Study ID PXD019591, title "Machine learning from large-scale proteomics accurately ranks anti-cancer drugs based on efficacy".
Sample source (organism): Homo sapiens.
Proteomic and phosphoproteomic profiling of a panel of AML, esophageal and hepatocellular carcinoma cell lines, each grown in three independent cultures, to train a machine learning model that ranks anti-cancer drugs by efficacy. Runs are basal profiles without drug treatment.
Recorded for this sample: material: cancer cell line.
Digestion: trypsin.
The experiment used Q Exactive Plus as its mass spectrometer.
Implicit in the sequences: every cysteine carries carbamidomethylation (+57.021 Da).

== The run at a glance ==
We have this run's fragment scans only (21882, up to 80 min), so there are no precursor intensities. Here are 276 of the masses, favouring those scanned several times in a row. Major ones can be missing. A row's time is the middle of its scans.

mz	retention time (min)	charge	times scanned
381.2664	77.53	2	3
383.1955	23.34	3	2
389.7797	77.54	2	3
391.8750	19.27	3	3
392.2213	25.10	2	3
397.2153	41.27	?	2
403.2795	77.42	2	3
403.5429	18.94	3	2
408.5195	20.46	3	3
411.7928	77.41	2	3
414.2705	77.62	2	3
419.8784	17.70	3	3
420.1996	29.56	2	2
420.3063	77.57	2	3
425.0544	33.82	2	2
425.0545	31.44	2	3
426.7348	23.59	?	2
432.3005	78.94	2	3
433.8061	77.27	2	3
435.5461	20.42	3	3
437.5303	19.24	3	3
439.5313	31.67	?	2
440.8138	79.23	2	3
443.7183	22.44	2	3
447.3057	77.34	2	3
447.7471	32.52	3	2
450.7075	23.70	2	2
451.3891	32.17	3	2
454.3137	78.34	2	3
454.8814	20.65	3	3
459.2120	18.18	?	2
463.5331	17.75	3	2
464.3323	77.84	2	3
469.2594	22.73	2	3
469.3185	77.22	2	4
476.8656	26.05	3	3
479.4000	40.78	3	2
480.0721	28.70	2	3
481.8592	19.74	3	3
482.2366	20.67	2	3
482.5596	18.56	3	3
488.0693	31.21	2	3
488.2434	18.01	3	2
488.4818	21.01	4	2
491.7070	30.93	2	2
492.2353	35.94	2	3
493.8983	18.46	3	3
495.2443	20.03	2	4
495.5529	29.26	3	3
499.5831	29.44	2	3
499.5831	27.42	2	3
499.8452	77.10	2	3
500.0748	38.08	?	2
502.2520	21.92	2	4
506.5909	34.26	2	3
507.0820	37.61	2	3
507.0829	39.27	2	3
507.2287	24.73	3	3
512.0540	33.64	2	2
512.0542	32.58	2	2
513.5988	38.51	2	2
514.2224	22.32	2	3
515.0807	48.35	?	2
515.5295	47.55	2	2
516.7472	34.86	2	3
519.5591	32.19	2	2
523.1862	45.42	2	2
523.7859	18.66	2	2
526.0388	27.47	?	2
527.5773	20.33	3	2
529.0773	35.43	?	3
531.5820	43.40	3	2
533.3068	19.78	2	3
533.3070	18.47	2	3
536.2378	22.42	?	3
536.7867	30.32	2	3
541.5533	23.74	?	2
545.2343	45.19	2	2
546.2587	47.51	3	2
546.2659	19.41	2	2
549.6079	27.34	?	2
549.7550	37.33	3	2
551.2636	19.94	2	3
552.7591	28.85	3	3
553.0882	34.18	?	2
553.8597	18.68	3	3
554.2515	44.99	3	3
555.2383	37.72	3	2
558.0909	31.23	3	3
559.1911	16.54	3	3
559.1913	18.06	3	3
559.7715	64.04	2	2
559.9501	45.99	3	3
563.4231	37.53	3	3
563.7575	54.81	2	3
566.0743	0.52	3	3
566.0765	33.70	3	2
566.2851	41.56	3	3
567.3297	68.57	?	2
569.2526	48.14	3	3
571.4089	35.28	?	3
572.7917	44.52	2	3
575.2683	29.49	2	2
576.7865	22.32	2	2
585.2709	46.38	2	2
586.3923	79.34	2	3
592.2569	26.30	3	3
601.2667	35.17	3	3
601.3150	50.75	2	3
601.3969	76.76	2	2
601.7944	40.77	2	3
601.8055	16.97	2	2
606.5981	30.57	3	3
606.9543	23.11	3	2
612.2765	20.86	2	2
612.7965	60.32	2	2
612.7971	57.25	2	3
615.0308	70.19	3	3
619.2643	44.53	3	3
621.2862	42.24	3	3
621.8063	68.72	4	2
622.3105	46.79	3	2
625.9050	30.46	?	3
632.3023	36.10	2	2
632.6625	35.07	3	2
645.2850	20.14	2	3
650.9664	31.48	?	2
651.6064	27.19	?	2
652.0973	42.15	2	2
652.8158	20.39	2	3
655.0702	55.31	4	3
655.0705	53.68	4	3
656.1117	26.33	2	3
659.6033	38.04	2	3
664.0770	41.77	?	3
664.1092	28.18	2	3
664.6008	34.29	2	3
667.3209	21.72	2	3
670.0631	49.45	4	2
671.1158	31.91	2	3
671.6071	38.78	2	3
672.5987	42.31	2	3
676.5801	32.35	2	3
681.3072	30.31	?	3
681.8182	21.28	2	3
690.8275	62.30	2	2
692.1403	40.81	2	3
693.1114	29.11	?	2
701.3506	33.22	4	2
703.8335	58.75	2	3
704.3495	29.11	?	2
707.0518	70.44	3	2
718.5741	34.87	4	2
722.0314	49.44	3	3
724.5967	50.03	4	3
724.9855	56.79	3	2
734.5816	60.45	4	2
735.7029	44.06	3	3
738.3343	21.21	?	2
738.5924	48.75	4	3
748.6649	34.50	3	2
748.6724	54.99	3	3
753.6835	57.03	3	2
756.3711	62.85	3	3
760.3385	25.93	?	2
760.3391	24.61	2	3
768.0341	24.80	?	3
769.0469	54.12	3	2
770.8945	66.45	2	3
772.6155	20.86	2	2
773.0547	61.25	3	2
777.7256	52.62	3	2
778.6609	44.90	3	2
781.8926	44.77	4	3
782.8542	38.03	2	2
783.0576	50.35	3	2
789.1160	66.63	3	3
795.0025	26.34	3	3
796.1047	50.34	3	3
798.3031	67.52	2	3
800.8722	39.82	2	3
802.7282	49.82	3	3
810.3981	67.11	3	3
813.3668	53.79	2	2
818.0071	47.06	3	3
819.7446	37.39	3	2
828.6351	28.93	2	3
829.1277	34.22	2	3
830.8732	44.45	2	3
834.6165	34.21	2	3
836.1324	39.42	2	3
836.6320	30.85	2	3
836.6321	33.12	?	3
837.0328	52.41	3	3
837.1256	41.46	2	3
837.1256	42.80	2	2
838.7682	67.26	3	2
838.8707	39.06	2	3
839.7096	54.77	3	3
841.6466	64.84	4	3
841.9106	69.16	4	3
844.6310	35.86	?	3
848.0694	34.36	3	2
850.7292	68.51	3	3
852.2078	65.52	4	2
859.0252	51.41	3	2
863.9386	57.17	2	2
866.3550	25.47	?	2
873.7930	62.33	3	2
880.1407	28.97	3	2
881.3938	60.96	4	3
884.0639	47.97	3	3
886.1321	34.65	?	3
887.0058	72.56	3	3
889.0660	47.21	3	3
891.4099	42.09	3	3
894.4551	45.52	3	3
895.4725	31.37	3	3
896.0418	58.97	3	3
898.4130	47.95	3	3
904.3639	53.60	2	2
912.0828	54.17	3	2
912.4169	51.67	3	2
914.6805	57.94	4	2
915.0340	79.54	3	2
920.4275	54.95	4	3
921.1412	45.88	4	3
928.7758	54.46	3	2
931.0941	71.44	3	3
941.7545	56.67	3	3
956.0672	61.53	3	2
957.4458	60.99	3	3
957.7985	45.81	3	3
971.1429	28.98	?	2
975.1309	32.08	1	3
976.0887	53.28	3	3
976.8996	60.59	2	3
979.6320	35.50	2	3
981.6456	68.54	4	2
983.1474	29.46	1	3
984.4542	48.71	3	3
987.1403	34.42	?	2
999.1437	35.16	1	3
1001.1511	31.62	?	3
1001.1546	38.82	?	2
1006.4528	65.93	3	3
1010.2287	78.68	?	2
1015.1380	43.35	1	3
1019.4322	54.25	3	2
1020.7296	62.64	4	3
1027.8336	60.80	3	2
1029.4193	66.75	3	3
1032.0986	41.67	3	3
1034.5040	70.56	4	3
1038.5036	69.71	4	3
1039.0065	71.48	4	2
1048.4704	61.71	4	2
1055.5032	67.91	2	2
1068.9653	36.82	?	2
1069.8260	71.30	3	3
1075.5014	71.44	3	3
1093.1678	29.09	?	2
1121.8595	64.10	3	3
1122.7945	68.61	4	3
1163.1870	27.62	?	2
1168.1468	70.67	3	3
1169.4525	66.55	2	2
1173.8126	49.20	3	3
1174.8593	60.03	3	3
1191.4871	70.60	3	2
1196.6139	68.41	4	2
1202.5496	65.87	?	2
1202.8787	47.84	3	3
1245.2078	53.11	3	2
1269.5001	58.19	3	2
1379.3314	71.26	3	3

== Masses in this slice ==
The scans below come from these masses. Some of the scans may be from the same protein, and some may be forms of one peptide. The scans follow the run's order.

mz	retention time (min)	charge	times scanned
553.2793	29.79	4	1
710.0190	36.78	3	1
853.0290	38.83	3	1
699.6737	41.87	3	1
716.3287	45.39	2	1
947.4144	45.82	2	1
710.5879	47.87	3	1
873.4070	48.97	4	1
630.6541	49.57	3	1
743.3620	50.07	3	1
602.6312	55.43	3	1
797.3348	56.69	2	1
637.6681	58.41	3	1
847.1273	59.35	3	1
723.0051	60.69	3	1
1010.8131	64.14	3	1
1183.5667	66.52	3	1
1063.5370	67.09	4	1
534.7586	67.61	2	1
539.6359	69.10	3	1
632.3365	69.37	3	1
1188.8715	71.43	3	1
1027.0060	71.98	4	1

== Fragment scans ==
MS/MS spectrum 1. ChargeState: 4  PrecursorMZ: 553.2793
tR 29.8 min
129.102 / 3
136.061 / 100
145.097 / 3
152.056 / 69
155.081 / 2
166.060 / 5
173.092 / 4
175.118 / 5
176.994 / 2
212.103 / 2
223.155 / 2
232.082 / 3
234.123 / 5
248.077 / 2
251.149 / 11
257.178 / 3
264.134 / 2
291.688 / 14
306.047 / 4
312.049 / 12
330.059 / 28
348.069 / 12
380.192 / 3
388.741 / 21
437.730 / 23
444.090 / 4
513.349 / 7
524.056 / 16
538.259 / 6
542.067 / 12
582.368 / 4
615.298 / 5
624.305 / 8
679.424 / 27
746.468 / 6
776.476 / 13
Ranked matches:
#1 IHEKDPNSATATAPPS[Phospho]PLKR, fairly confident, 90%
Protein: Ras-responsive element-binding protein 1 (RREB1, Q92766)
Assignments: {"175.118": "y1+", "513.349": "y4+", "257.178": "y4++", "437.730": "y7++", "251.149": "b2+", "380.192": "b3+", "582.368": "y5-H3PO4+", "291.688": "y5-H3PO4++", "679.424": "y6-H3PO4+", "776.476": "y7-H3PO4+", "388.741": "y7-H3PO4++", "538.259": "b10-H2O++", "624.305": "b12-H2O++", "223.155": "a2+"}

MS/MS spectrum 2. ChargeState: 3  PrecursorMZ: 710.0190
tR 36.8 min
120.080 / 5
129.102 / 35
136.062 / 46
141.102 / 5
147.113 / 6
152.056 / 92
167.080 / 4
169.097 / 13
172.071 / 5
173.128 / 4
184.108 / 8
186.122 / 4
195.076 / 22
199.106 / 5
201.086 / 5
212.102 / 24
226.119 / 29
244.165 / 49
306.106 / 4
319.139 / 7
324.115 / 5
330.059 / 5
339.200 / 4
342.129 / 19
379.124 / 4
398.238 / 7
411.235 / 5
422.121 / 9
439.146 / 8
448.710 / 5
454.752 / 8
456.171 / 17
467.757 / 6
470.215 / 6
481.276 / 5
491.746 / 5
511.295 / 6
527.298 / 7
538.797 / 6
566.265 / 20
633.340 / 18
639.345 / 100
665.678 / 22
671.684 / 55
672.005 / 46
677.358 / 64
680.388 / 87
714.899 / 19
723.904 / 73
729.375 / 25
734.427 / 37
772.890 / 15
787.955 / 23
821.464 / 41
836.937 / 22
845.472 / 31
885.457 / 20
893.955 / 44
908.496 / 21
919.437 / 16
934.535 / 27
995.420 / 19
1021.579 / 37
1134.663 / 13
Ranked matches:
#1 NPEDKSPQLSLSPRPAS[Phospho]PK, confident, 99%
Protein: Protein Wiz (WIZ, O95785)
Assignments: {"147.113": "y1+", "244.165": "y2+", "919.437": "y8+", "729.375": "y13++", "772.890": "y14++", "836.937": "y15++", "672.005": "y18+++", "212.102": "b2+", "456.171": "b4+", "448.710": "b8++", "129.102": "y1-H2O+", "481.276": "y5-H3PO4+", "734.427": "y7-H3PO4+", "821.464": "y8-H3PO4+", "411.235": "y8-H3PO4++", "934.535": "y9-H3PO4+", "1021.579": "y10-H3PO4+", "511.295": "y10-H3PO4++", "1134.663": "y11-H3PO4+", "680.388": "y13-H3PO4++", "723.904": "y14-H3PO4++", "787.955": "y15-H3PO4++", "845.472": "y16-H3PO4++", "885.457": "y16-H2O++", "195.076": "b2-NH3+", "324.115": "b3-NH3+", "439.146": "b4-NH3+", "893.955": "b17-H3PO4++", "184.108": "a2+", "677.358": "precursor-H3PO4+++", "141.102": "int PA-CO", "169.097": "int PA", "226.119": "int PQ", "339.200": "int PQL", "342.129": "int PED"}

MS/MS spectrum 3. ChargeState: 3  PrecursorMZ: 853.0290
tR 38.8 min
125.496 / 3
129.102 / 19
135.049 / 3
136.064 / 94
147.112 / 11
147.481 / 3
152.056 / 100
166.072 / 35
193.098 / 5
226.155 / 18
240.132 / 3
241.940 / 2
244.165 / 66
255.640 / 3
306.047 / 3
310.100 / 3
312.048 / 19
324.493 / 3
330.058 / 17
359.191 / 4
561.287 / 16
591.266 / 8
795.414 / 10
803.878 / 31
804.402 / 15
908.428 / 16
Ranked matches:
#1 KPLHADMDT[Phospho]N[Deamidated]GYETDNLTTDPK, leaning, 75%
#2 KPLHADMDT[Phospho]NGYETDN[Deamidated]LTTDPK, doubtful, 10%
Protein: Mesoderm induction early response protein 1 (MIER1, Q8N108)
Assignments (top candidate): {"147.112": "y1+", "244.165": "y2+", "359.191": "y3+", "561.287": "y5+", "226.155": "b2+", "908.428": "b8+", "129.102": "y1-H2O+"}

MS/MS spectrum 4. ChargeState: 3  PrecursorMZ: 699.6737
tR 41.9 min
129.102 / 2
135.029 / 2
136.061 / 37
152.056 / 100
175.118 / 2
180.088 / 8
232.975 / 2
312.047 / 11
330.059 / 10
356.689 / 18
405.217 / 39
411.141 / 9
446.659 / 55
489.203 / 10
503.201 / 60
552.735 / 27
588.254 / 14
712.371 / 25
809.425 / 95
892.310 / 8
Ranked matches:
#1 RHS[Phospho]CAEALVALPPGASPQR, fairly confident, 90%
Protein: Nuclear factor of activated T-cells, cytoplasmic 2 (NFATC2, Q13469)
Assignments: {"175.118": "y1+", "712.371": "y7+", "356.689": "y7++", "809.425": "y8+", "405.217": "y8++", "411.141": "b6++", "892.310": "b7+", "446.659": "b7++", "503.201": "b8++", "552.735": "b9++", "588.254": "b10++"}

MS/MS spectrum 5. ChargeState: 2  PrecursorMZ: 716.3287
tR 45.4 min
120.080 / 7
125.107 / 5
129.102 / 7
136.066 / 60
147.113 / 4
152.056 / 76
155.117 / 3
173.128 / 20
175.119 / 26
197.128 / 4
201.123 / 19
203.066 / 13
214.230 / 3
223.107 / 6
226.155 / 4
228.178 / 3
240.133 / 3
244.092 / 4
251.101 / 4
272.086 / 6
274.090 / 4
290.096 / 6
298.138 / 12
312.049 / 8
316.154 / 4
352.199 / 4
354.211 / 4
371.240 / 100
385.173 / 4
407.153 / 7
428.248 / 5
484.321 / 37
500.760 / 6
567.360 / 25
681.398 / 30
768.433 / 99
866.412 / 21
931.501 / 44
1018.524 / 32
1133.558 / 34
Ranked matches:
#1 LSDSYSNT[Phospho]LPVR, fairly confident, 95%
Protein: BAR/IMD domain-containing adapter protein 2 (BAIAP2, Q9UQB8)
Assignments: {"175.119": "y1+", "371.240": "y3+", "484.321": "y4+", "866.412": "y7+", "201.123": "b2+", "316.154": "b3+", "354.211": "y3-NH3+", "567.360": "y5-H3PO4+", "681.398": "y6-H3PO4+", "768.433": "y7-H3PO4+", "931.501": "y8-H3PO4+", "1018.524": "y9-H3PO4+", "1133.558": "y10-H3PO4+", "298.138": "b3-H2O+", "385.173": "b4-H2O+", "173.128": "a2+", "197.128": "int PV", "203.066": "int SD", "223.107": "int SY-CO", "251.101": "int SY", "272.086": "int SDS-H2O", "290.096": "int SDS"}

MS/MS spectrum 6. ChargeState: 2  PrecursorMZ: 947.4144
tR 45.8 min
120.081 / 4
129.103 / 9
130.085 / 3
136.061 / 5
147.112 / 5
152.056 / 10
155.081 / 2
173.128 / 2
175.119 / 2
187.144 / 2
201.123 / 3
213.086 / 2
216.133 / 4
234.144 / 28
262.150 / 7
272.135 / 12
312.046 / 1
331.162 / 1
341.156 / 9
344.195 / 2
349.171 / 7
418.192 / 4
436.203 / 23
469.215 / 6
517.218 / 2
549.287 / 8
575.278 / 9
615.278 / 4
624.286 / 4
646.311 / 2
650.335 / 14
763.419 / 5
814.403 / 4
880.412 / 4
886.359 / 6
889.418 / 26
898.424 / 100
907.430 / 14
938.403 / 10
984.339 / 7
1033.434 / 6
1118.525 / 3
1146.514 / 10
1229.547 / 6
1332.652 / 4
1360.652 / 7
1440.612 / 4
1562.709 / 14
Ranked matches:
#1 RDS[Phospho]QSSNEFLTISDSK, fairly confident, 90%
#2 RDSQSS[Phospho]NEFLTISDSK, doubtful, 5%
#3 RDSQS[Phospho]SNEFLTISDSK, doubtful, 5%
These differ only in where the modification sits.
Protein: BMP-2-inducible protein kinase (BMP2K, Q9NSY1)
Assignments (top candidate): {"147.112": "y1+", "234.144": "y2+", "349.171": "y3+", "436.203": "y4+", "549.287": "y5+", "650.335": "y6+", "763.419": "y7+", "272.135": "b2+", "984.339": "b8+", "129.103": "y1-H2O+", "130.085": "y1-NH3+", "216.133": "y2-H2O+", "331.162": "y3-H2O+", "418.192": "y4-H2O+", "341.156": "b3-H3PO4+", "469.215": "b4-H3PO4+", "886.359": "b8-H3PO4+", "1033.434": "b9-H3PO4+", "517.218": "b9-H3PO4++", "1146.514": "b10-H3PO4+", "624.286": "b11-H3PO4++", "1360.652": "b12-H3PO4+", "1440.612": "b12-H2O+", "1562.709": "b14-H3PO4+", "898.424": "precursor-H3PO4++", "938.403": "precursor-H2O++", "173.128": "int IS-CO", "201.123": "int IS", "120.081": "immonium F"}

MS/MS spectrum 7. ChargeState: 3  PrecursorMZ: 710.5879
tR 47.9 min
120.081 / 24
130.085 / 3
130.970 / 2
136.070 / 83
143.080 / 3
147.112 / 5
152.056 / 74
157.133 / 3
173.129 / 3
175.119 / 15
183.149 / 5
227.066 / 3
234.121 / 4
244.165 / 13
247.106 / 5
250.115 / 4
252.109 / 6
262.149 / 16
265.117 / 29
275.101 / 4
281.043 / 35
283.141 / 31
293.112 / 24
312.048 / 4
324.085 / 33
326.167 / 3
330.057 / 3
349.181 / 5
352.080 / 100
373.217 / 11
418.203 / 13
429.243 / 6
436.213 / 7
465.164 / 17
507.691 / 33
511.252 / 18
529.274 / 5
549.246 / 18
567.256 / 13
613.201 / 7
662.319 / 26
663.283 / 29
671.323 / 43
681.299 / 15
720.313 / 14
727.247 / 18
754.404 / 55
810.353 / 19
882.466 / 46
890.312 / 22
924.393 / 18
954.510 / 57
Ranked matches:
#1 GGHMDDGGYSMNFNMS[Phospho]SSR, leaning, 75%
#2 GGHMDDGGYS[Phospho]MNFNMSSSR, doubtful, 10%
#3 GGHMDDGGYSMNFNMSS[Phospho]SR, doubtful, 10%
These differ only in where the modification sits.
Protein: RNA-binding motif protein, X chromosome (RBMX, P38159) (or a close relative)
Assignments (top candidate): {"175.119": "y1+", "262.149": "y2+", "349.181": "y3+", "252.109": "b3+", "613.201": "b6+", "727.247": "b8+", "890.312": "b9+", "418.203": "y4-H3PO4+", "549.246": "y5-H3PO4+", "663.283": "y6-H3PO4+", "810.353": "y7-H3PO4+", "924.393": "y8-H3PO4+", "120.081": "immonium F"}

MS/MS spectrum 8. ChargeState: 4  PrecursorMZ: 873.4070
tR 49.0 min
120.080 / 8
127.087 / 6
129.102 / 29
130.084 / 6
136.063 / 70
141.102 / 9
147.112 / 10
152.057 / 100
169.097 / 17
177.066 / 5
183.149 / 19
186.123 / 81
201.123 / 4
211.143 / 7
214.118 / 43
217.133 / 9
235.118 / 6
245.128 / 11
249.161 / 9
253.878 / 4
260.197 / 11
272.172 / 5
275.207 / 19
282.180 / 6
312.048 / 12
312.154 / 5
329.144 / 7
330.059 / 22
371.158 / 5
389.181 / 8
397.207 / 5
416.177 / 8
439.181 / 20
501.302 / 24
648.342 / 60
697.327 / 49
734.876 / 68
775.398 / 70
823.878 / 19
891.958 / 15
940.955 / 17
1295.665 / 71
Ranked matches:
#1 NVDSLSAPHNHPPEDPFGSVPFISHSGS[Phospho]PEKK, tentative, 60%
#2 NVDSLSAPHNHPPEDPFGSVPFISHS[Phospho]GSPEKK, doubtful, 15%
#3 NVDSLSAPHNHPPEDPFGSVPFIS[Phospho]HSGSPEKK, doubtful, 15%
These differ only in where the modification sits.
Protein: BMP-2-inducible protein kinase (BMP2K, Q9NSY1)
Assignments (top candidate): {"147.112": "y1+", "275.207": "y2+", "501.302": "y4+", "697.327": "y12++", "940.955": "y17++", "214.118": "b2+", "329.144": "b3+", "416.177": "b4+", "129.102": "y1-H2O+", "130.084": "y1-NH3+", "1295.665": "y12-H3PO4+", "648.342": "y12-H3PO4++", "891.958": "y17-H3PO4++", "186.123": "a2+", "141.102": "int AP-CO", "169.097": "int AP", "201.123": "int SL", "217.133": "int PF-CO", "235.118": "int PH", "245.128": "int PF", "389.181": "int PFGS", "439.181": "int PPED", "120.080": "immonium F"}

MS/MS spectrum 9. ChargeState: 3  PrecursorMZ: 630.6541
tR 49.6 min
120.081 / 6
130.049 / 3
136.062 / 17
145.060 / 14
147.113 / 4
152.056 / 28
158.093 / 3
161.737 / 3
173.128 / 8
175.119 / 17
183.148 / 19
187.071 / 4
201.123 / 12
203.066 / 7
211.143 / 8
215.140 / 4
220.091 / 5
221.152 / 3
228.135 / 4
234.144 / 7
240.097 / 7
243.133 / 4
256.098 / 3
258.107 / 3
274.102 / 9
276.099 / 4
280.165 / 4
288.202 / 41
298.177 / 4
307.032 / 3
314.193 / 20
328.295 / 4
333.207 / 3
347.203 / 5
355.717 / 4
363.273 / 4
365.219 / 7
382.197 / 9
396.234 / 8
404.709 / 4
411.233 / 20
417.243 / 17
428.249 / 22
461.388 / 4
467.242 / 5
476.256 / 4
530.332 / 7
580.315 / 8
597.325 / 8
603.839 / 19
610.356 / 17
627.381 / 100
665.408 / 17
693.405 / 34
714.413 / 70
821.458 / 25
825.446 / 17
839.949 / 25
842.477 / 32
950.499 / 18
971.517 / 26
Ranked matches:
#1 LGS[Phospho]RPSLQEQSPLELR, leaning, 70%
#2 LGSRPS[Phospho]LQEQSPLELR, doubtful, 30%
These differ only in where the modification sits.
Protein: Xin actin-binding repeat-containing protein 1 (XIRP1, Q702N8)
Assignments (top candidate): {"175.119": "y1+", "288.202": "y2+", "417.243": "y3+", "530.332": "y4+", "627.381": "y5+", "314.193": "y5++", "714.413": "y6+", "842.477": "y7+", "971.517": "y8+", "158.093": "y1-NH3+", "610.356": "y5-NH3+", "825.446": "y7-NH3+", "839.949": "y15-H3PO4++", "396.234": "b4-H3PO4+", "580.315": "b6-H3PO4+", "693.405": "b7-H3PO4+", "347.203": "b7-H3PO4++", "821.458": "b8-H3PO4+", "411.233": "b8-H3PO4++", "950.499": "b9-H3PO4+", "173.128": "int SL-CO", "183.148": "int PL-CO", "201.123": "int SL", "211.143": "int PL", "215.140": "int LE-CO", "240.097": "int QE-H2O", "243.133": "int LE", "258.107": "int QE", "280.165": "int PSL-H2O", "298.177": "int PSL"}

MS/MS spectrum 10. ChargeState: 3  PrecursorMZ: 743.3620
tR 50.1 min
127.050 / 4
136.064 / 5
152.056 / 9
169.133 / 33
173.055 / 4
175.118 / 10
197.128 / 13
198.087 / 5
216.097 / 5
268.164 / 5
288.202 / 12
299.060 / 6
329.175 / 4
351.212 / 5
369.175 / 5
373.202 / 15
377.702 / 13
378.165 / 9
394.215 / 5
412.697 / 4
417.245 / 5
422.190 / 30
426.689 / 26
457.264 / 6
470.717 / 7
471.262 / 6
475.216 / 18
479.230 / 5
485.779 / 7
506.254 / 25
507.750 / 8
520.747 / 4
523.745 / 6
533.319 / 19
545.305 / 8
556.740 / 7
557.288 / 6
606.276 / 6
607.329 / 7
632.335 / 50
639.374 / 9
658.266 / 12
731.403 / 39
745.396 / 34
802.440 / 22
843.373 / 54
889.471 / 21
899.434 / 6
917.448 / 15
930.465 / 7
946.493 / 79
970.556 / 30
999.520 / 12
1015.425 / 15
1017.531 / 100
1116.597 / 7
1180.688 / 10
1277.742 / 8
Ranked matches:
#1 GDPPRLS[Phospho]PDPVAGSAVSQELR, confident, 99%
Protein: Telomerase Cajal body protein 1 (WRAP53, Q9BUR4)
Assignments: {"175.118": "y1+", "288.202": "y2+", "417.245": "y3+", "545.305": "y4+", "632.335": "y5+", "731.403": "y6+", "802.440": "y7+", "889.471": "y8+", "946.493": "y9+", "1017.531": "y10+", "1116.597": "y11+", "607.329": "y12++", "173.055": "b2+", "1015.425": "b9+", "556.740": "b10++", "606.276": "b11++", "999.520": "y10-H2O+", "917.448": "b9-H3PO4+", "507.750": "b10-H3PO4++", "557.288": "b11-H3PO4++", "169.133": "int PV-CO", "197.128": "int PV", "198.087": "int SQ-H2O", "216.097": "int SQ", "268.164": "int PVA", "351.212": "int PPR"}

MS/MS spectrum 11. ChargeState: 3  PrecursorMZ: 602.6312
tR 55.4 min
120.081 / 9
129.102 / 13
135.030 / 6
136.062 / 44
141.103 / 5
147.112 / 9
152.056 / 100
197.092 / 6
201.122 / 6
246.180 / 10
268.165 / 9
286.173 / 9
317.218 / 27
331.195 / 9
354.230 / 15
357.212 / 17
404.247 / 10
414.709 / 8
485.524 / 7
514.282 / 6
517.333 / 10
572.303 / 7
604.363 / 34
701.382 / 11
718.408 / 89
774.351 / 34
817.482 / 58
Ranked matches:
#1 SS[Phospho]PHGSLGSVVNSLSGLK, tentative, 50%
#2 SSPHGS[Phospho]LGSVVNSLSGLK, doubtful, 20%
#3 S[Phospho]SPHGSLGSVVNSLSGLK, doubtful, 15%
#4 SSPHGSLGS[Phospho]VVNSLSGLK, doubtful, 5%
These differ only in where the modification sits.
Protein: DENN domain-containing protein 4C (DENND4C, Q5VZ89)
Assignments (top candidate): {"147.112": "y1+", "317.218": "y3+", "404.247": "y4+", "517.333": "y5+", "604.363": "y6+", "718.408": "y7+", "817.482": "y8+", "129.102": "y1-H2O+", "701.382": "y7-NH3+", "201.122": "int SL", "268.165": "int SVV-H2O", "286.173": "int SVV", "357.212": "int LGSV"}

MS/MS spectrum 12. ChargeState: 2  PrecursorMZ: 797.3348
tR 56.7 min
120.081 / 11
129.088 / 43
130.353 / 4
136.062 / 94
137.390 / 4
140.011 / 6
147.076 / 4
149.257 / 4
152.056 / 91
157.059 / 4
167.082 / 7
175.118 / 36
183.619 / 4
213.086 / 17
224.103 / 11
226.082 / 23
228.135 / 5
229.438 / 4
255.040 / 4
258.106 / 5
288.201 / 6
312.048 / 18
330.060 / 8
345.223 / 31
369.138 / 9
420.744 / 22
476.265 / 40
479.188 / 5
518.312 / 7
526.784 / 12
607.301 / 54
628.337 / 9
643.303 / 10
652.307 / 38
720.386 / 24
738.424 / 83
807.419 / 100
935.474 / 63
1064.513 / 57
Ranked matches:
#1 SS[Phospho]SSTEQSLMMGLR, doubtful, 30%
#2 S[Phospho]SSSTEQSLMMGLR, doubtful, 20%
#3 SSSS[Phospho]TEQSLMMGLR, doubtful, 20%
#4 SSS[Phospho]STEQSLMMGLR, doubtful, 20%
These differ only in where the modification sits.
Protein: Zinc finger protein 687 (ZNF687, Q8N1G0)
Assignments (top candidate): {"175.118": "y1+", "288.201": "y2+", "345.223": "y3+", "476.265": "y4+", "607.301": "y5+", "720.386": "y6+", "807.419": "y7+", "935.474": "y8+", "1064.513": "y9+", "255.040": "b2+", "157.059": "b2-H3PO4+", "258.106": "int EQ"}

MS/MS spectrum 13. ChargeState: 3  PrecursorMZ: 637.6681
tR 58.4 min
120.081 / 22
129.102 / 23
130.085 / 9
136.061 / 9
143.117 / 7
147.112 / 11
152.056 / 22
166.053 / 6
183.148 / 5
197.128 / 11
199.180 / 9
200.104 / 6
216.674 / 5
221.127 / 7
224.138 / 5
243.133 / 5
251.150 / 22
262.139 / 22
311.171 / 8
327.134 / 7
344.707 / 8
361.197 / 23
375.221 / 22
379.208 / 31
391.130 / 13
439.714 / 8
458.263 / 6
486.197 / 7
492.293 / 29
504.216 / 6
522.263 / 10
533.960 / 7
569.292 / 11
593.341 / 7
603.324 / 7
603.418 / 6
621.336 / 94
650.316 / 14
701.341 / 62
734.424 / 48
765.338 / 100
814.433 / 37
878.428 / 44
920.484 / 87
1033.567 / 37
Ranked matches:
#1 HLQIEIEGLIDQM[Oxidation]IDK, confident, 99%
Protein: Protein diaphanous homolog 1 (DIAPH1, O60610)
Assignments: {"147.112": "y1+", "262.139": "y2+", "375.221": "y3+", "522.263": "y4+", "650.316": "y5+", "765.338": "y6+", "878.428": "y7+", "439.714": "y7++", "251.150": "b2+", "379.208": "b3+", "492.293": "b4+", "621.336": "b5+", "311.171": "b5++", "734.424": "b6+", "920.484": "b8+", "1033.567": "b9+", "129.102": "y1-H2O+", "130.085": "y1-NH3+", "458.263": "y4-CH4SO+", "701.341": "y6-CH4SO+", "814.433": "y7-CH4SO+", "361.197": "b3-H2O+", "603.324": "b5-H2O+", "593.341": "a5+", "243.133": "int IE", "391.130": "int DQM[Oxidation]", "504.216": "int IDQM[Oxidation]"}

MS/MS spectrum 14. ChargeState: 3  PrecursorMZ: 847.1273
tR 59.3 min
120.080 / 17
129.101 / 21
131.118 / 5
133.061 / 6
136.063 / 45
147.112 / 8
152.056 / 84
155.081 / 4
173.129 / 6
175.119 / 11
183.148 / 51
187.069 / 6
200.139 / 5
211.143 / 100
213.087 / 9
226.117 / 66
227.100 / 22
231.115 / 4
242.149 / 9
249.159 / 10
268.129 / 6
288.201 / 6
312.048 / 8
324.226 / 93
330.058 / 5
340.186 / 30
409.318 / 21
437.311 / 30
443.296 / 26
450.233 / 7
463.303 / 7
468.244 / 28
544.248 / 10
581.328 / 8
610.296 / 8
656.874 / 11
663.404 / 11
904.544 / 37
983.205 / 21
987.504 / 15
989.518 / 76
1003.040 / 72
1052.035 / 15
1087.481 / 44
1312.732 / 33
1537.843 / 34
Ranked matches:
#1 LPLLPELQPQPLLPQHDS[Phospho]PAKK, fairly confident, 90%
Protein: Pantothenate kinase 1 (PANK1, Q8TE04)
Assignments: {"147.112": "y1+", "443.296": "y4+", "610.296": "y5+", "1087.481": "y9+", "544.248": "y9++", "1052.035": "y18++", "211.143": "b2+", "324.226": "b3+", "437.311": "b4+", "663.404": "b6+", "904.544": "b8+", "129.101": "y1-H2O+", "989.518": "y9-H3PO4+", "1312.732": "y12-H3PO4+", "656.874": "y12-H3PO4++", "1537.843": "y14-H3PO4+", "1003.040": "y18-H3PO4++", "183.148": "a2+", "409.318": "a4+", "200.139": "int AK", "226.117": "int QP", "227.100": "int PE", "242.149": "int LQ", "340.186": "int LPE", "468.244": "int PELQ"}

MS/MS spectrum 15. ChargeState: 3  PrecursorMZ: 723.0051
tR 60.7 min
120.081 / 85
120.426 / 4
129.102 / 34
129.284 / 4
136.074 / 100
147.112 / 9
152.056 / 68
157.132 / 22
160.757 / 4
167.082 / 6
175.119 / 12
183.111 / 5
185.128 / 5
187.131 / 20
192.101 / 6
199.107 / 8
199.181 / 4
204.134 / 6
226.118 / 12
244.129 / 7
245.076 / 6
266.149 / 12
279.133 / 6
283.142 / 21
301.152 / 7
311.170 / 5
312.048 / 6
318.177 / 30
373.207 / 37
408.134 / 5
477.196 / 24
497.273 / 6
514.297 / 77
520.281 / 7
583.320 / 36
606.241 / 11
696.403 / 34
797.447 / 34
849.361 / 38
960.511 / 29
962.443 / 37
Ranked matches:
#1 DKPTYDEIFYTLS[Phospho]PVNGK, confident, 99%
Protein: EH domain-containing protein 1 (EHD1, Q9H4M9)
Assignments: {"147.112": "y1+", "204.134": "y2+", "318.177": "y3+", "514.297": "y5+", "244.129": "b2+", "849.361": "b7+", "962.443": "b8+", "129.102": "y1-H2O+", "301.152": "y3-NH3+", "497.273": "y5-NH3+", "583.320": "y6-H3PO4+", "696.403": "y7-H3PO4+", "797.447": "y8-H3PO4+", "960.511": "y9-H3PO4+", "226.118": "b2-H2O+", "199.107": "int PT", "245.076": "int DE", "311.170": "int PVN", "477.196": "int PTYD", "606.241": "int PTYDE", "120.081": "immonium F", "136.074": "immonium Y"}

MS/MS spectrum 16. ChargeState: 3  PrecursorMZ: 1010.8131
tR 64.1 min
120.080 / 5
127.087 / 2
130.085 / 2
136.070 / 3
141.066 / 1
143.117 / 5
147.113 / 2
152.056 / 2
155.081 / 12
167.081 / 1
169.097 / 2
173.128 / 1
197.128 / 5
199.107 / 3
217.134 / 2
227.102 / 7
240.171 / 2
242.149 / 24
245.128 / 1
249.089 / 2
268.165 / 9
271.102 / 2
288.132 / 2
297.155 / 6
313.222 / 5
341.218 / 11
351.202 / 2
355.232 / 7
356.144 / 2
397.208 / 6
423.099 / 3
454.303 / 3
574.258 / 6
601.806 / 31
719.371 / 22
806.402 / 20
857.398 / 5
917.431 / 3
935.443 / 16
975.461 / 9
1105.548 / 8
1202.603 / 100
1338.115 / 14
Ranked matches:
#1 AAVVLCM[Oxidation]DVGFTM[Oxidation]SNSIPGIESPFEQAK, fairly confident, 90%
Protein: X-ray repair cross-complementing protein 5 (XRCC5, P13010)
Assignments: {"147.113": "y1+", "719.371": "y6+", "806.402": "y7+", "935.443": "y8+", "1105.548": "y10+", "1202.603": "y11+", "601.806": "y11++", "242.149": "b3+", "341.218": "b4+", "454.303": "b5+", "975.461": "b9+", "130.085": "y1-NH3+", "917.431": "y8-H2O+", "313.222": "a4+", "127.087": "int PG-CO", "155.081": "int PG", "217.134": "int PF-CO", "245.128": "int PF", "249.089": "int TM[Oxidation]", "268.165": "int IPG", "397.208": "int PGIE", "423.099": "int CM[Oxidation]D", "120.080": "immonium F"}

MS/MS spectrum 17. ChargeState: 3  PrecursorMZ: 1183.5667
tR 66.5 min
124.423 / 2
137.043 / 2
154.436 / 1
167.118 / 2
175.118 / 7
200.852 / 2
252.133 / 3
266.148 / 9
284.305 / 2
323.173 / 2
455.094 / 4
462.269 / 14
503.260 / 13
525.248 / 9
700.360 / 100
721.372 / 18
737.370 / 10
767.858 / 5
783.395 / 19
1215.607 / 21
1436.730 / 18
Ranked matches:
#1 GAMPPAPVPAGTPAPPGPATM[Oxidation]MPDGTLGLT[Phospho]PPTTER isolated at M+1, tentative, 55%
Protein: Non-POU domain-containing octamer-binding protein (NONO, Q15233), if the peptide is right
Assignments: {"175.118": "y1+", "700.360": "y6+", "767.858": "y14++", "525.248": "b6+", "721.372": "b8+", "1215.607": "b14+", "783.395": "y7-H3PO4+", "1436.730": "y14-H3PO4+", "252.133": "int PPG", "266.148": "int PPA", "323.173": "int APPG", "462.269": "int PPAPV"}

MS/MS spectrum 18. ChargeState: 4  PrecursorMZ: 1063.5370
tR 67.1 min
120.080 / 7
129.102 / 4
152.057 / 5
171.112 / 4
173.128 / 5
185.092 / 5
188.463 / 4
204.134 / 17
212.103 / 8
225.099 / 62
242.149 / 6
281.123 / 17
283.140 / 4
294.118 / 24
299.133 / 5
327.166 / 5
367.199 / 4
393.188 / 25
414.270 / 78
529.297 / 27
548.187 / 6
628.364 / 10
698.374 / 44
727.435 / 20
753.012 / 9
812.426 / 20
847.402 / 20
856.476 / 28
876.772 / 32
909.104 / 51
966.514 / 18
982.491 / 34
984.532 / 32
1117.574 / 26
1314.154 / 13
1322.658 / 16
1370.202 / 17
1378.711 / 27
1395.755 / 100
Ranked matches:
#1 SHS[Phospho]VGGPLQNIDFTQRPFHGISTVSLPNSLQEVVDPLGK, leaning, 80%
Protein: DENN domain-containing protein 4C (DENND4C, Q5VZ89), if the peptide is right
Assignments: {"204.134": "y2+", "414.270": "y4+", "529.297": "y5+", "628.364": "y6+", "727.435": "y7+", "856.476": "y8+", "984.532": "y9+", "1395.755": "y13+", "698.374": "y13++", "225.099": "b2+", "548.187": "b5+", "129.102": "y1-H2O+", "966.514": "y9-H2O+", "1378.711": "y13-NH3+", "294.118": "b3-H3PO4+", "393.188": "b4-H3PO4+", "982.491": "b18-H3PO4++", "171.112": "int GI", "212.103": "int PN", "242.149": "int LQ", "281.123": "int PNS-H2O", "299.133": "int PNS", "120.080": "immonium F"}

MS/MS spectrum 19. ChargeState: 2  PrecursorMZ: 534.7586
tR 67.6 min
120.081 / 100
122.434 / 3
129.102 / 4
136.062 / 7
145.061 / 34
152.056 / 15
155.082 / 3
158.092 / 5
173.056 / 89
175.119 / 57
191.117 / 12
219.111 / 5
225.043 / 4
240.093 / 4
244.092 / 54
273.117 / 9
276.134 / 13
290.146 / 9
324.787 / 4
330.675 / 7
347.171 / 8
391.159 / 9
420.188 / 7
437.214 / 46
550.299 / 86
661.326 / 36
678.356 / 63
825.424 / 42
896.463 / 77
Ranked matches:
#1 [Carbamyl]-EAFQLFDR, fairly confident, 90%
Protein: Isoform Smooth muscle of Myosin light polypeptide 6 (MYL6, P60660-2) (or a close relative)
Assignments: {"175.119": "y1+", "290.146": "y2+", "437.214": "y3+", "550.299": "y4+", "678.356": "y5+", "825.424": "y6+", "896.463": "y7+", "173.056": "b1+", "244.092": "b2+", "391.159": "b3+", "158.092": "y1-NH3+", "273.117": "y2-NH3+", "420.188": "y3-NH3+", "661.326": "y5-NH3+", "330.675": "y5-H2O++", "145.061": "a1+", "191.117": "int AF-CO", "219.111": "int AF", "276.134": "int FQ", "347.171": "int AFQ", "120.081": "immonium F"}

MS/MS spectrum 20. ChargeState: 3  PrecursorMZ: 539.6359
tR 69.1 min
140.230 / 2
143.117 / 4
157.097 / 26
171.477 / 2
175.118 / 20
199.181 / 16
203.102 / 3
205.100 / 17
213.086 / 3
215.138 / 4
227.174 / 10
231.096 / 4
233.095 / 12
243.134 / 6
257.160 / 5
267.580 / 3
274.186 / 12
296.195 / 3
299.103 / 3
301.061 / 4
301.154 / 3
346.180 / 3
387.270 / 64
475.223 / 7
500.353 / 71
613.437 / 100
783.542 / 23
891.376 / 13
Ranked matches:
#1 TMLETEEGILLLVR, confident, 99%
Protein: Protein diaphanous homolog 1 (DIAPH1, O60610)
Assignments: {"175.118": "y1+", "274.186": "y2+", "387.270": "y3+", "500.353": "y4+", "613.437": "y5+", "783.542": "y7+", "233.095": "b2+", "346.180": "b3+", "475.223": "b4+", "891.376": "b8+", "257.160": "y2-NH3+", "205.100": "a2+", "199.181": "int IL-CO", "203.102": "int ET-CO", "213.086": "int ET-H2O", "215.138": "int LE-CO", "227.174": "int IL", "231.096": "int ET", "243.134": "int LE"}

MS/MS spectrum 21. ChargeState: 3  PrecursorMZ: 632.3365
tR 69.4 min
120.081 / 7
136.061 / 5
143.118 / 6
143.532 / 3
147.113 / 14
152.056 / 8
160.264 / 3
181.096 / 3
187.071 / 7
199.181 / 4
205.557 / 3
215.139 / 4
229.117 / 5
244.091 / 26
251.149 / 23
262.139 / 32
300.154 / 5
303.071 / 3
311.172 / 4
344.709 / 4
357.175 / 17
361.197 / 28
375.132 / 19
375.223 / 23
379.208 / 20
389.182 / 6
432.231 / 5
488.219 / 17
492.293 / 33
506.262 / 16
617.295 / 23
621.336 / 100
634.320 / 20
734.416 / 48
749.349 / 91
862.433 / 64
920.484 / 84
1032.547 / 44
Compared with scan 13, the neutral mass is about 15.99 Da lighter. Shared peaks include that scan's b4+, b5+, b5++, b6+, b8+, y1+, y2+ and y3+. Shifted by that mass: scan 13's y4+ to 506.262, y5+ to 634.320, y6+ to 749.349, y7+ to 862.433.
Ranked matches:
#1 HLQIEIEGLIDQMIDK, confident, 99%
Protein: Protein diaphanous homolog 1 (DIAPH1, O60610)
Assignments: {"147.113": "y1+", "262.139": "y2+", "375.223": "y3+", "506.262": "y4+", "634.320": "y5+", "749.349": "y6+", "862.433": "y7+", "1032.547": "y9+", "251.149": "b2+", "379.208": "b3+", "492.293": "b4+", "621.336": "b5+", "311.172": "b5++", "734.416": "b6+", "432.231": "b7++", "920.484": "b8+", "617.295": "y5-NH3+", "361.197": "b3-H2O+", "187.071": "int EG", "229.117": "int ID", "244.091": "int DQ", "300.154": "int IEG", "357.175": "int IDQ", "375.132": "int DQM", "488.219": "int IDQM"}

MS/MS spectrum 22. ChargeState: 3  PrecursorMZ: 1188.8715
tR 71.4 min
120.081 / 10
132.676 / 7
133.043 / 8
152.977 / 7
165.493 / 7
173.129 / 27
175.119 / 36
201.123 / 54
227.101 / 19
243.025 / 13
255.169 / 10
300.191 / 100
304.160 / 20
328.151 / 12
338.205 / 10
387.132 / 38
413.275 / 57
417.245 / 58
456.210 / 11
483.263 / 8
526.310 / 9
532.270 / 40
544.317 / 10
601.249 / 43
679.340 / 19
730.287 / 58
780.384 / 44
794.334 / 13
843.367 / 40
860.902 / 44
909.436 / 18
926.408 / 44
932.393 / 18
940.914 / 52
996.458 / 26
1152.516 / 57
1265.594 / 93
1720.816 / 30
Ranked matches:
#1 SLVLMPESSAEEITVCPETQLS[Phospho]SSETFDLER, tentative, 50%
#2 SLVLMPESSAEEITVCPETQLSS[Phospho]SETFDLER, tentative, 45%
These differ only in where the modification sits.
Protein: BRCA1-A complex subunit RAP80 (UIMC1, Q96RL1)
Assignments (top candidate): {"175.119": "y1+", "304.160": "y2+", "417.245": "y3+", "532.270": "y4+", "679.340": "y5+", "780.384": "y6+", "909.436": "y7+", "996.458": "y8+", "201.123": "b2+", "300.191": "b3+", "413.275": "b4+", "544.317": "b5+", "1152.516": "y10-H3PO4+", "1265.594": "y11-H3PO4+", "1720.816": "y15-H3PO4+", "860.902": "y15-H3PO4++", "940.914": "y16-H3PO4++", "526.310": "b5-H2O+", "173.129": "a2+", "227.101": "int PE", "328.151": "int PET", "387.132": "int CPE", "456.210": "int PETQ", "601.249": "int PESSAE", "120.081": "immonium F", "133.043": "immonium C(cam)"}

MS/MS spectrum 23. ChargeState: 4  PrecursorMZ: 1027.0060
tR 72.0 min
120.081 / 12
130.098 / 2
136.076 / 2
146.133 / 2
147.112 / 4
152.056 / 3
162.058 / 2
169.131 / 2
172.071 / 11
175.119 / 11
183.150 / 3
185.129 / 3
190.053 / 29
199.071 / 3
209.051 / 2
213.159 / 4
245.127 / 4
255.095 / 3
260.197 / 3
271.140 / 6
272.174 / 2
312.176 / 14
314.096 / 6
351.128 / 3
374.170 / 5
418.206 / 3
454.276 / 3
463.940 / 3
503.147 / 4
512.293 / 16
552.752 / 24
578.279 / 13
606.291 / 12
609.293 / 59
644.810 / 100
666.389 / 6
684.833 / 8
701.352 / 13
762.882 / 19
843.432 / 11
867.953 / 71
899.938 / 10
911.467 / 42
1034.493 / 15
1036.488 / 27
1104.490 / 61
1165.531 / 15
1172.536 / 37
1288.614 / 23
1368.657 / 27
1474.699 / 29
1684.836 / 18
Ranked matches:
#1 [Carbamyl]-QVFAENKDEIALVLFGTDGTDNPLSGGDQYQNITVHR, tentative, 40%
Protein: X-ray repair cross-complementing protein 5 (XRCC5, P13010), if the peptide is right
Assignments: {"175.119": "y1+", "312.176": "y2+", "512.293": "y4+", "1474.699": "y13+", "1684.836": "y15+", "899.938": "y16++", "1036.488": "y19++", "172.071": "b1+", "271.140": "b2+", "418.206": "b3+", "1104.490": "b9+", "552.752": "b9++", "609.293": "b10++", "1288.614": "b11+", "644.810": "b11++", "701.352": "b12++", "185.129": "int IA", "213.159": "int LV", "120.081": "immonium F", "136.076": "immonium Y"}

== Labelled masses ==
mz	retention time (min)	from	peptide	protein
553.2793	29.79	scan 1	IHEKDPNSATATAPPS[Phospho]PLKR	RREB1
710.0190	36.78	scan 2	NPEDKSPQLSLSPRPAS[Phospho]PK	WIZ
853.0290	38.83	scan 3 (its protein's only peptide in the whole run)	KPLHADMDT[Phospho]N[Deamidated]GYETDNLTTDPK (uncertain)	MIER1 (rests on one peptide)
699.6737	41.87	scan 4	RHS[Phospho]CAEALVALPPGASPQR	NFATC2
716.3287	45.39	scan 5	LSDSYSNT[Phospho]LPVR	BAIAP2
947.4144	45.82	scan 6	RDS[Phospho]QSSNEFLTISDSK (site uncertain)	BMP2K
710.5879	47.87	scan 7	GGHMDDGGYSMNFNMS[Phospho]SSR (site uncertain)	RBMX (or a close relative)
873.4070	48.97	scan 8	NVDSLSAPHNHPPEDPFGSVPFISHSGS[Phospho]PEKK (site uncertain)	BMP2K
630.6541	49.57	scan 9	LGS[Phospho]RPSLQEQSPLELR (site uncertain)	XIRP1
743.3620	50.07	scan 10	GDPPRLS[Phospho]PDPVAGSAVSQELR	WRAP53
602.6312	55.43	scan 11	SS[Phospho]PHGSLGSVVNSLSGLK (site uncertain)	DENND4C
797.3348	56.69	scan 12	SS[Phospho]SSTEQSLMMGLR (site uncertain)	ZNF687
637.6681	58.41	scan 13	HLQIEIEGLIDQM[Oxidation]IDK	DIAPH1
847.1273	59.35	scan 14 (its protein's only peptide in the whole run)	LPLLPELQPQPLLPQHDS[Phospho]PAKK	PANK1 (rests on one peptide)
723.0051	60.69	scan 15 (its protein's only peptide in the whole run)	DKPTYDEIFYTLS[Phospho]PVNGK	EHD1 (rests on one peptide)
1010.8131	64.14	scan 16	AAVVLCM[Oxidation]DVGFTM[Oxidation]SNSIPGIESPFEQAK	XRCC5
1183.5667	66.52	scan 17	GAMPPAPVPAGTPAPPGPATM[Oxidation]MPDGTLGLT[Phospho]PPTTER isolated at M+1 (uncertain)	NONO, if the peptide is right
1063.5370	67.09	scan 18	SHS[Phospho]VGGPLQNIDFTQRPFHGISTVSLPNSLQEVVDPLGK (uncertain)	DENND4C, if the peptide is right
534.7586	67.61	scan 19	[Carbamyl]-EAFQLFDR	MYL6 (or a close relative)
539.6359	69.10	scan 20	TMLETEEGILLLVR	DIAPH1
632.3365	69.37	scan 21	HLQIEIEGLIDQMIDK	DIAPH1
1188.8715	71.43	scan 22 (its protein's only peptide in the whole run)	SLVLMPESSAEEITVCPETQLS[Phospho]SSETFDLER (site uncertain)	UIMC1 (rests on one peptide)
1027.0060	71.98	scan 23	[Carbamyl]-QVFAENKDEIALVLFGTDGTDNPLSGGDQYQNITVHR (only a guess)	XRCC5, if the peptide is right

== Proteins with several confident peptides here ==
- Scans 6 and 8: 2 peptides of BMP-2-inducible protein kinase (BMP2K, Q9NSY1). These scans cover residues 662-693 and 1027-1042 of its 1161 residues.
- Scans 13, 20 and 21: 2 peptides of Protein diaphanous homolog 1 (DIAPH1, O60610). These scans cover residues 233-246 and 456-471 of its 1272 residues.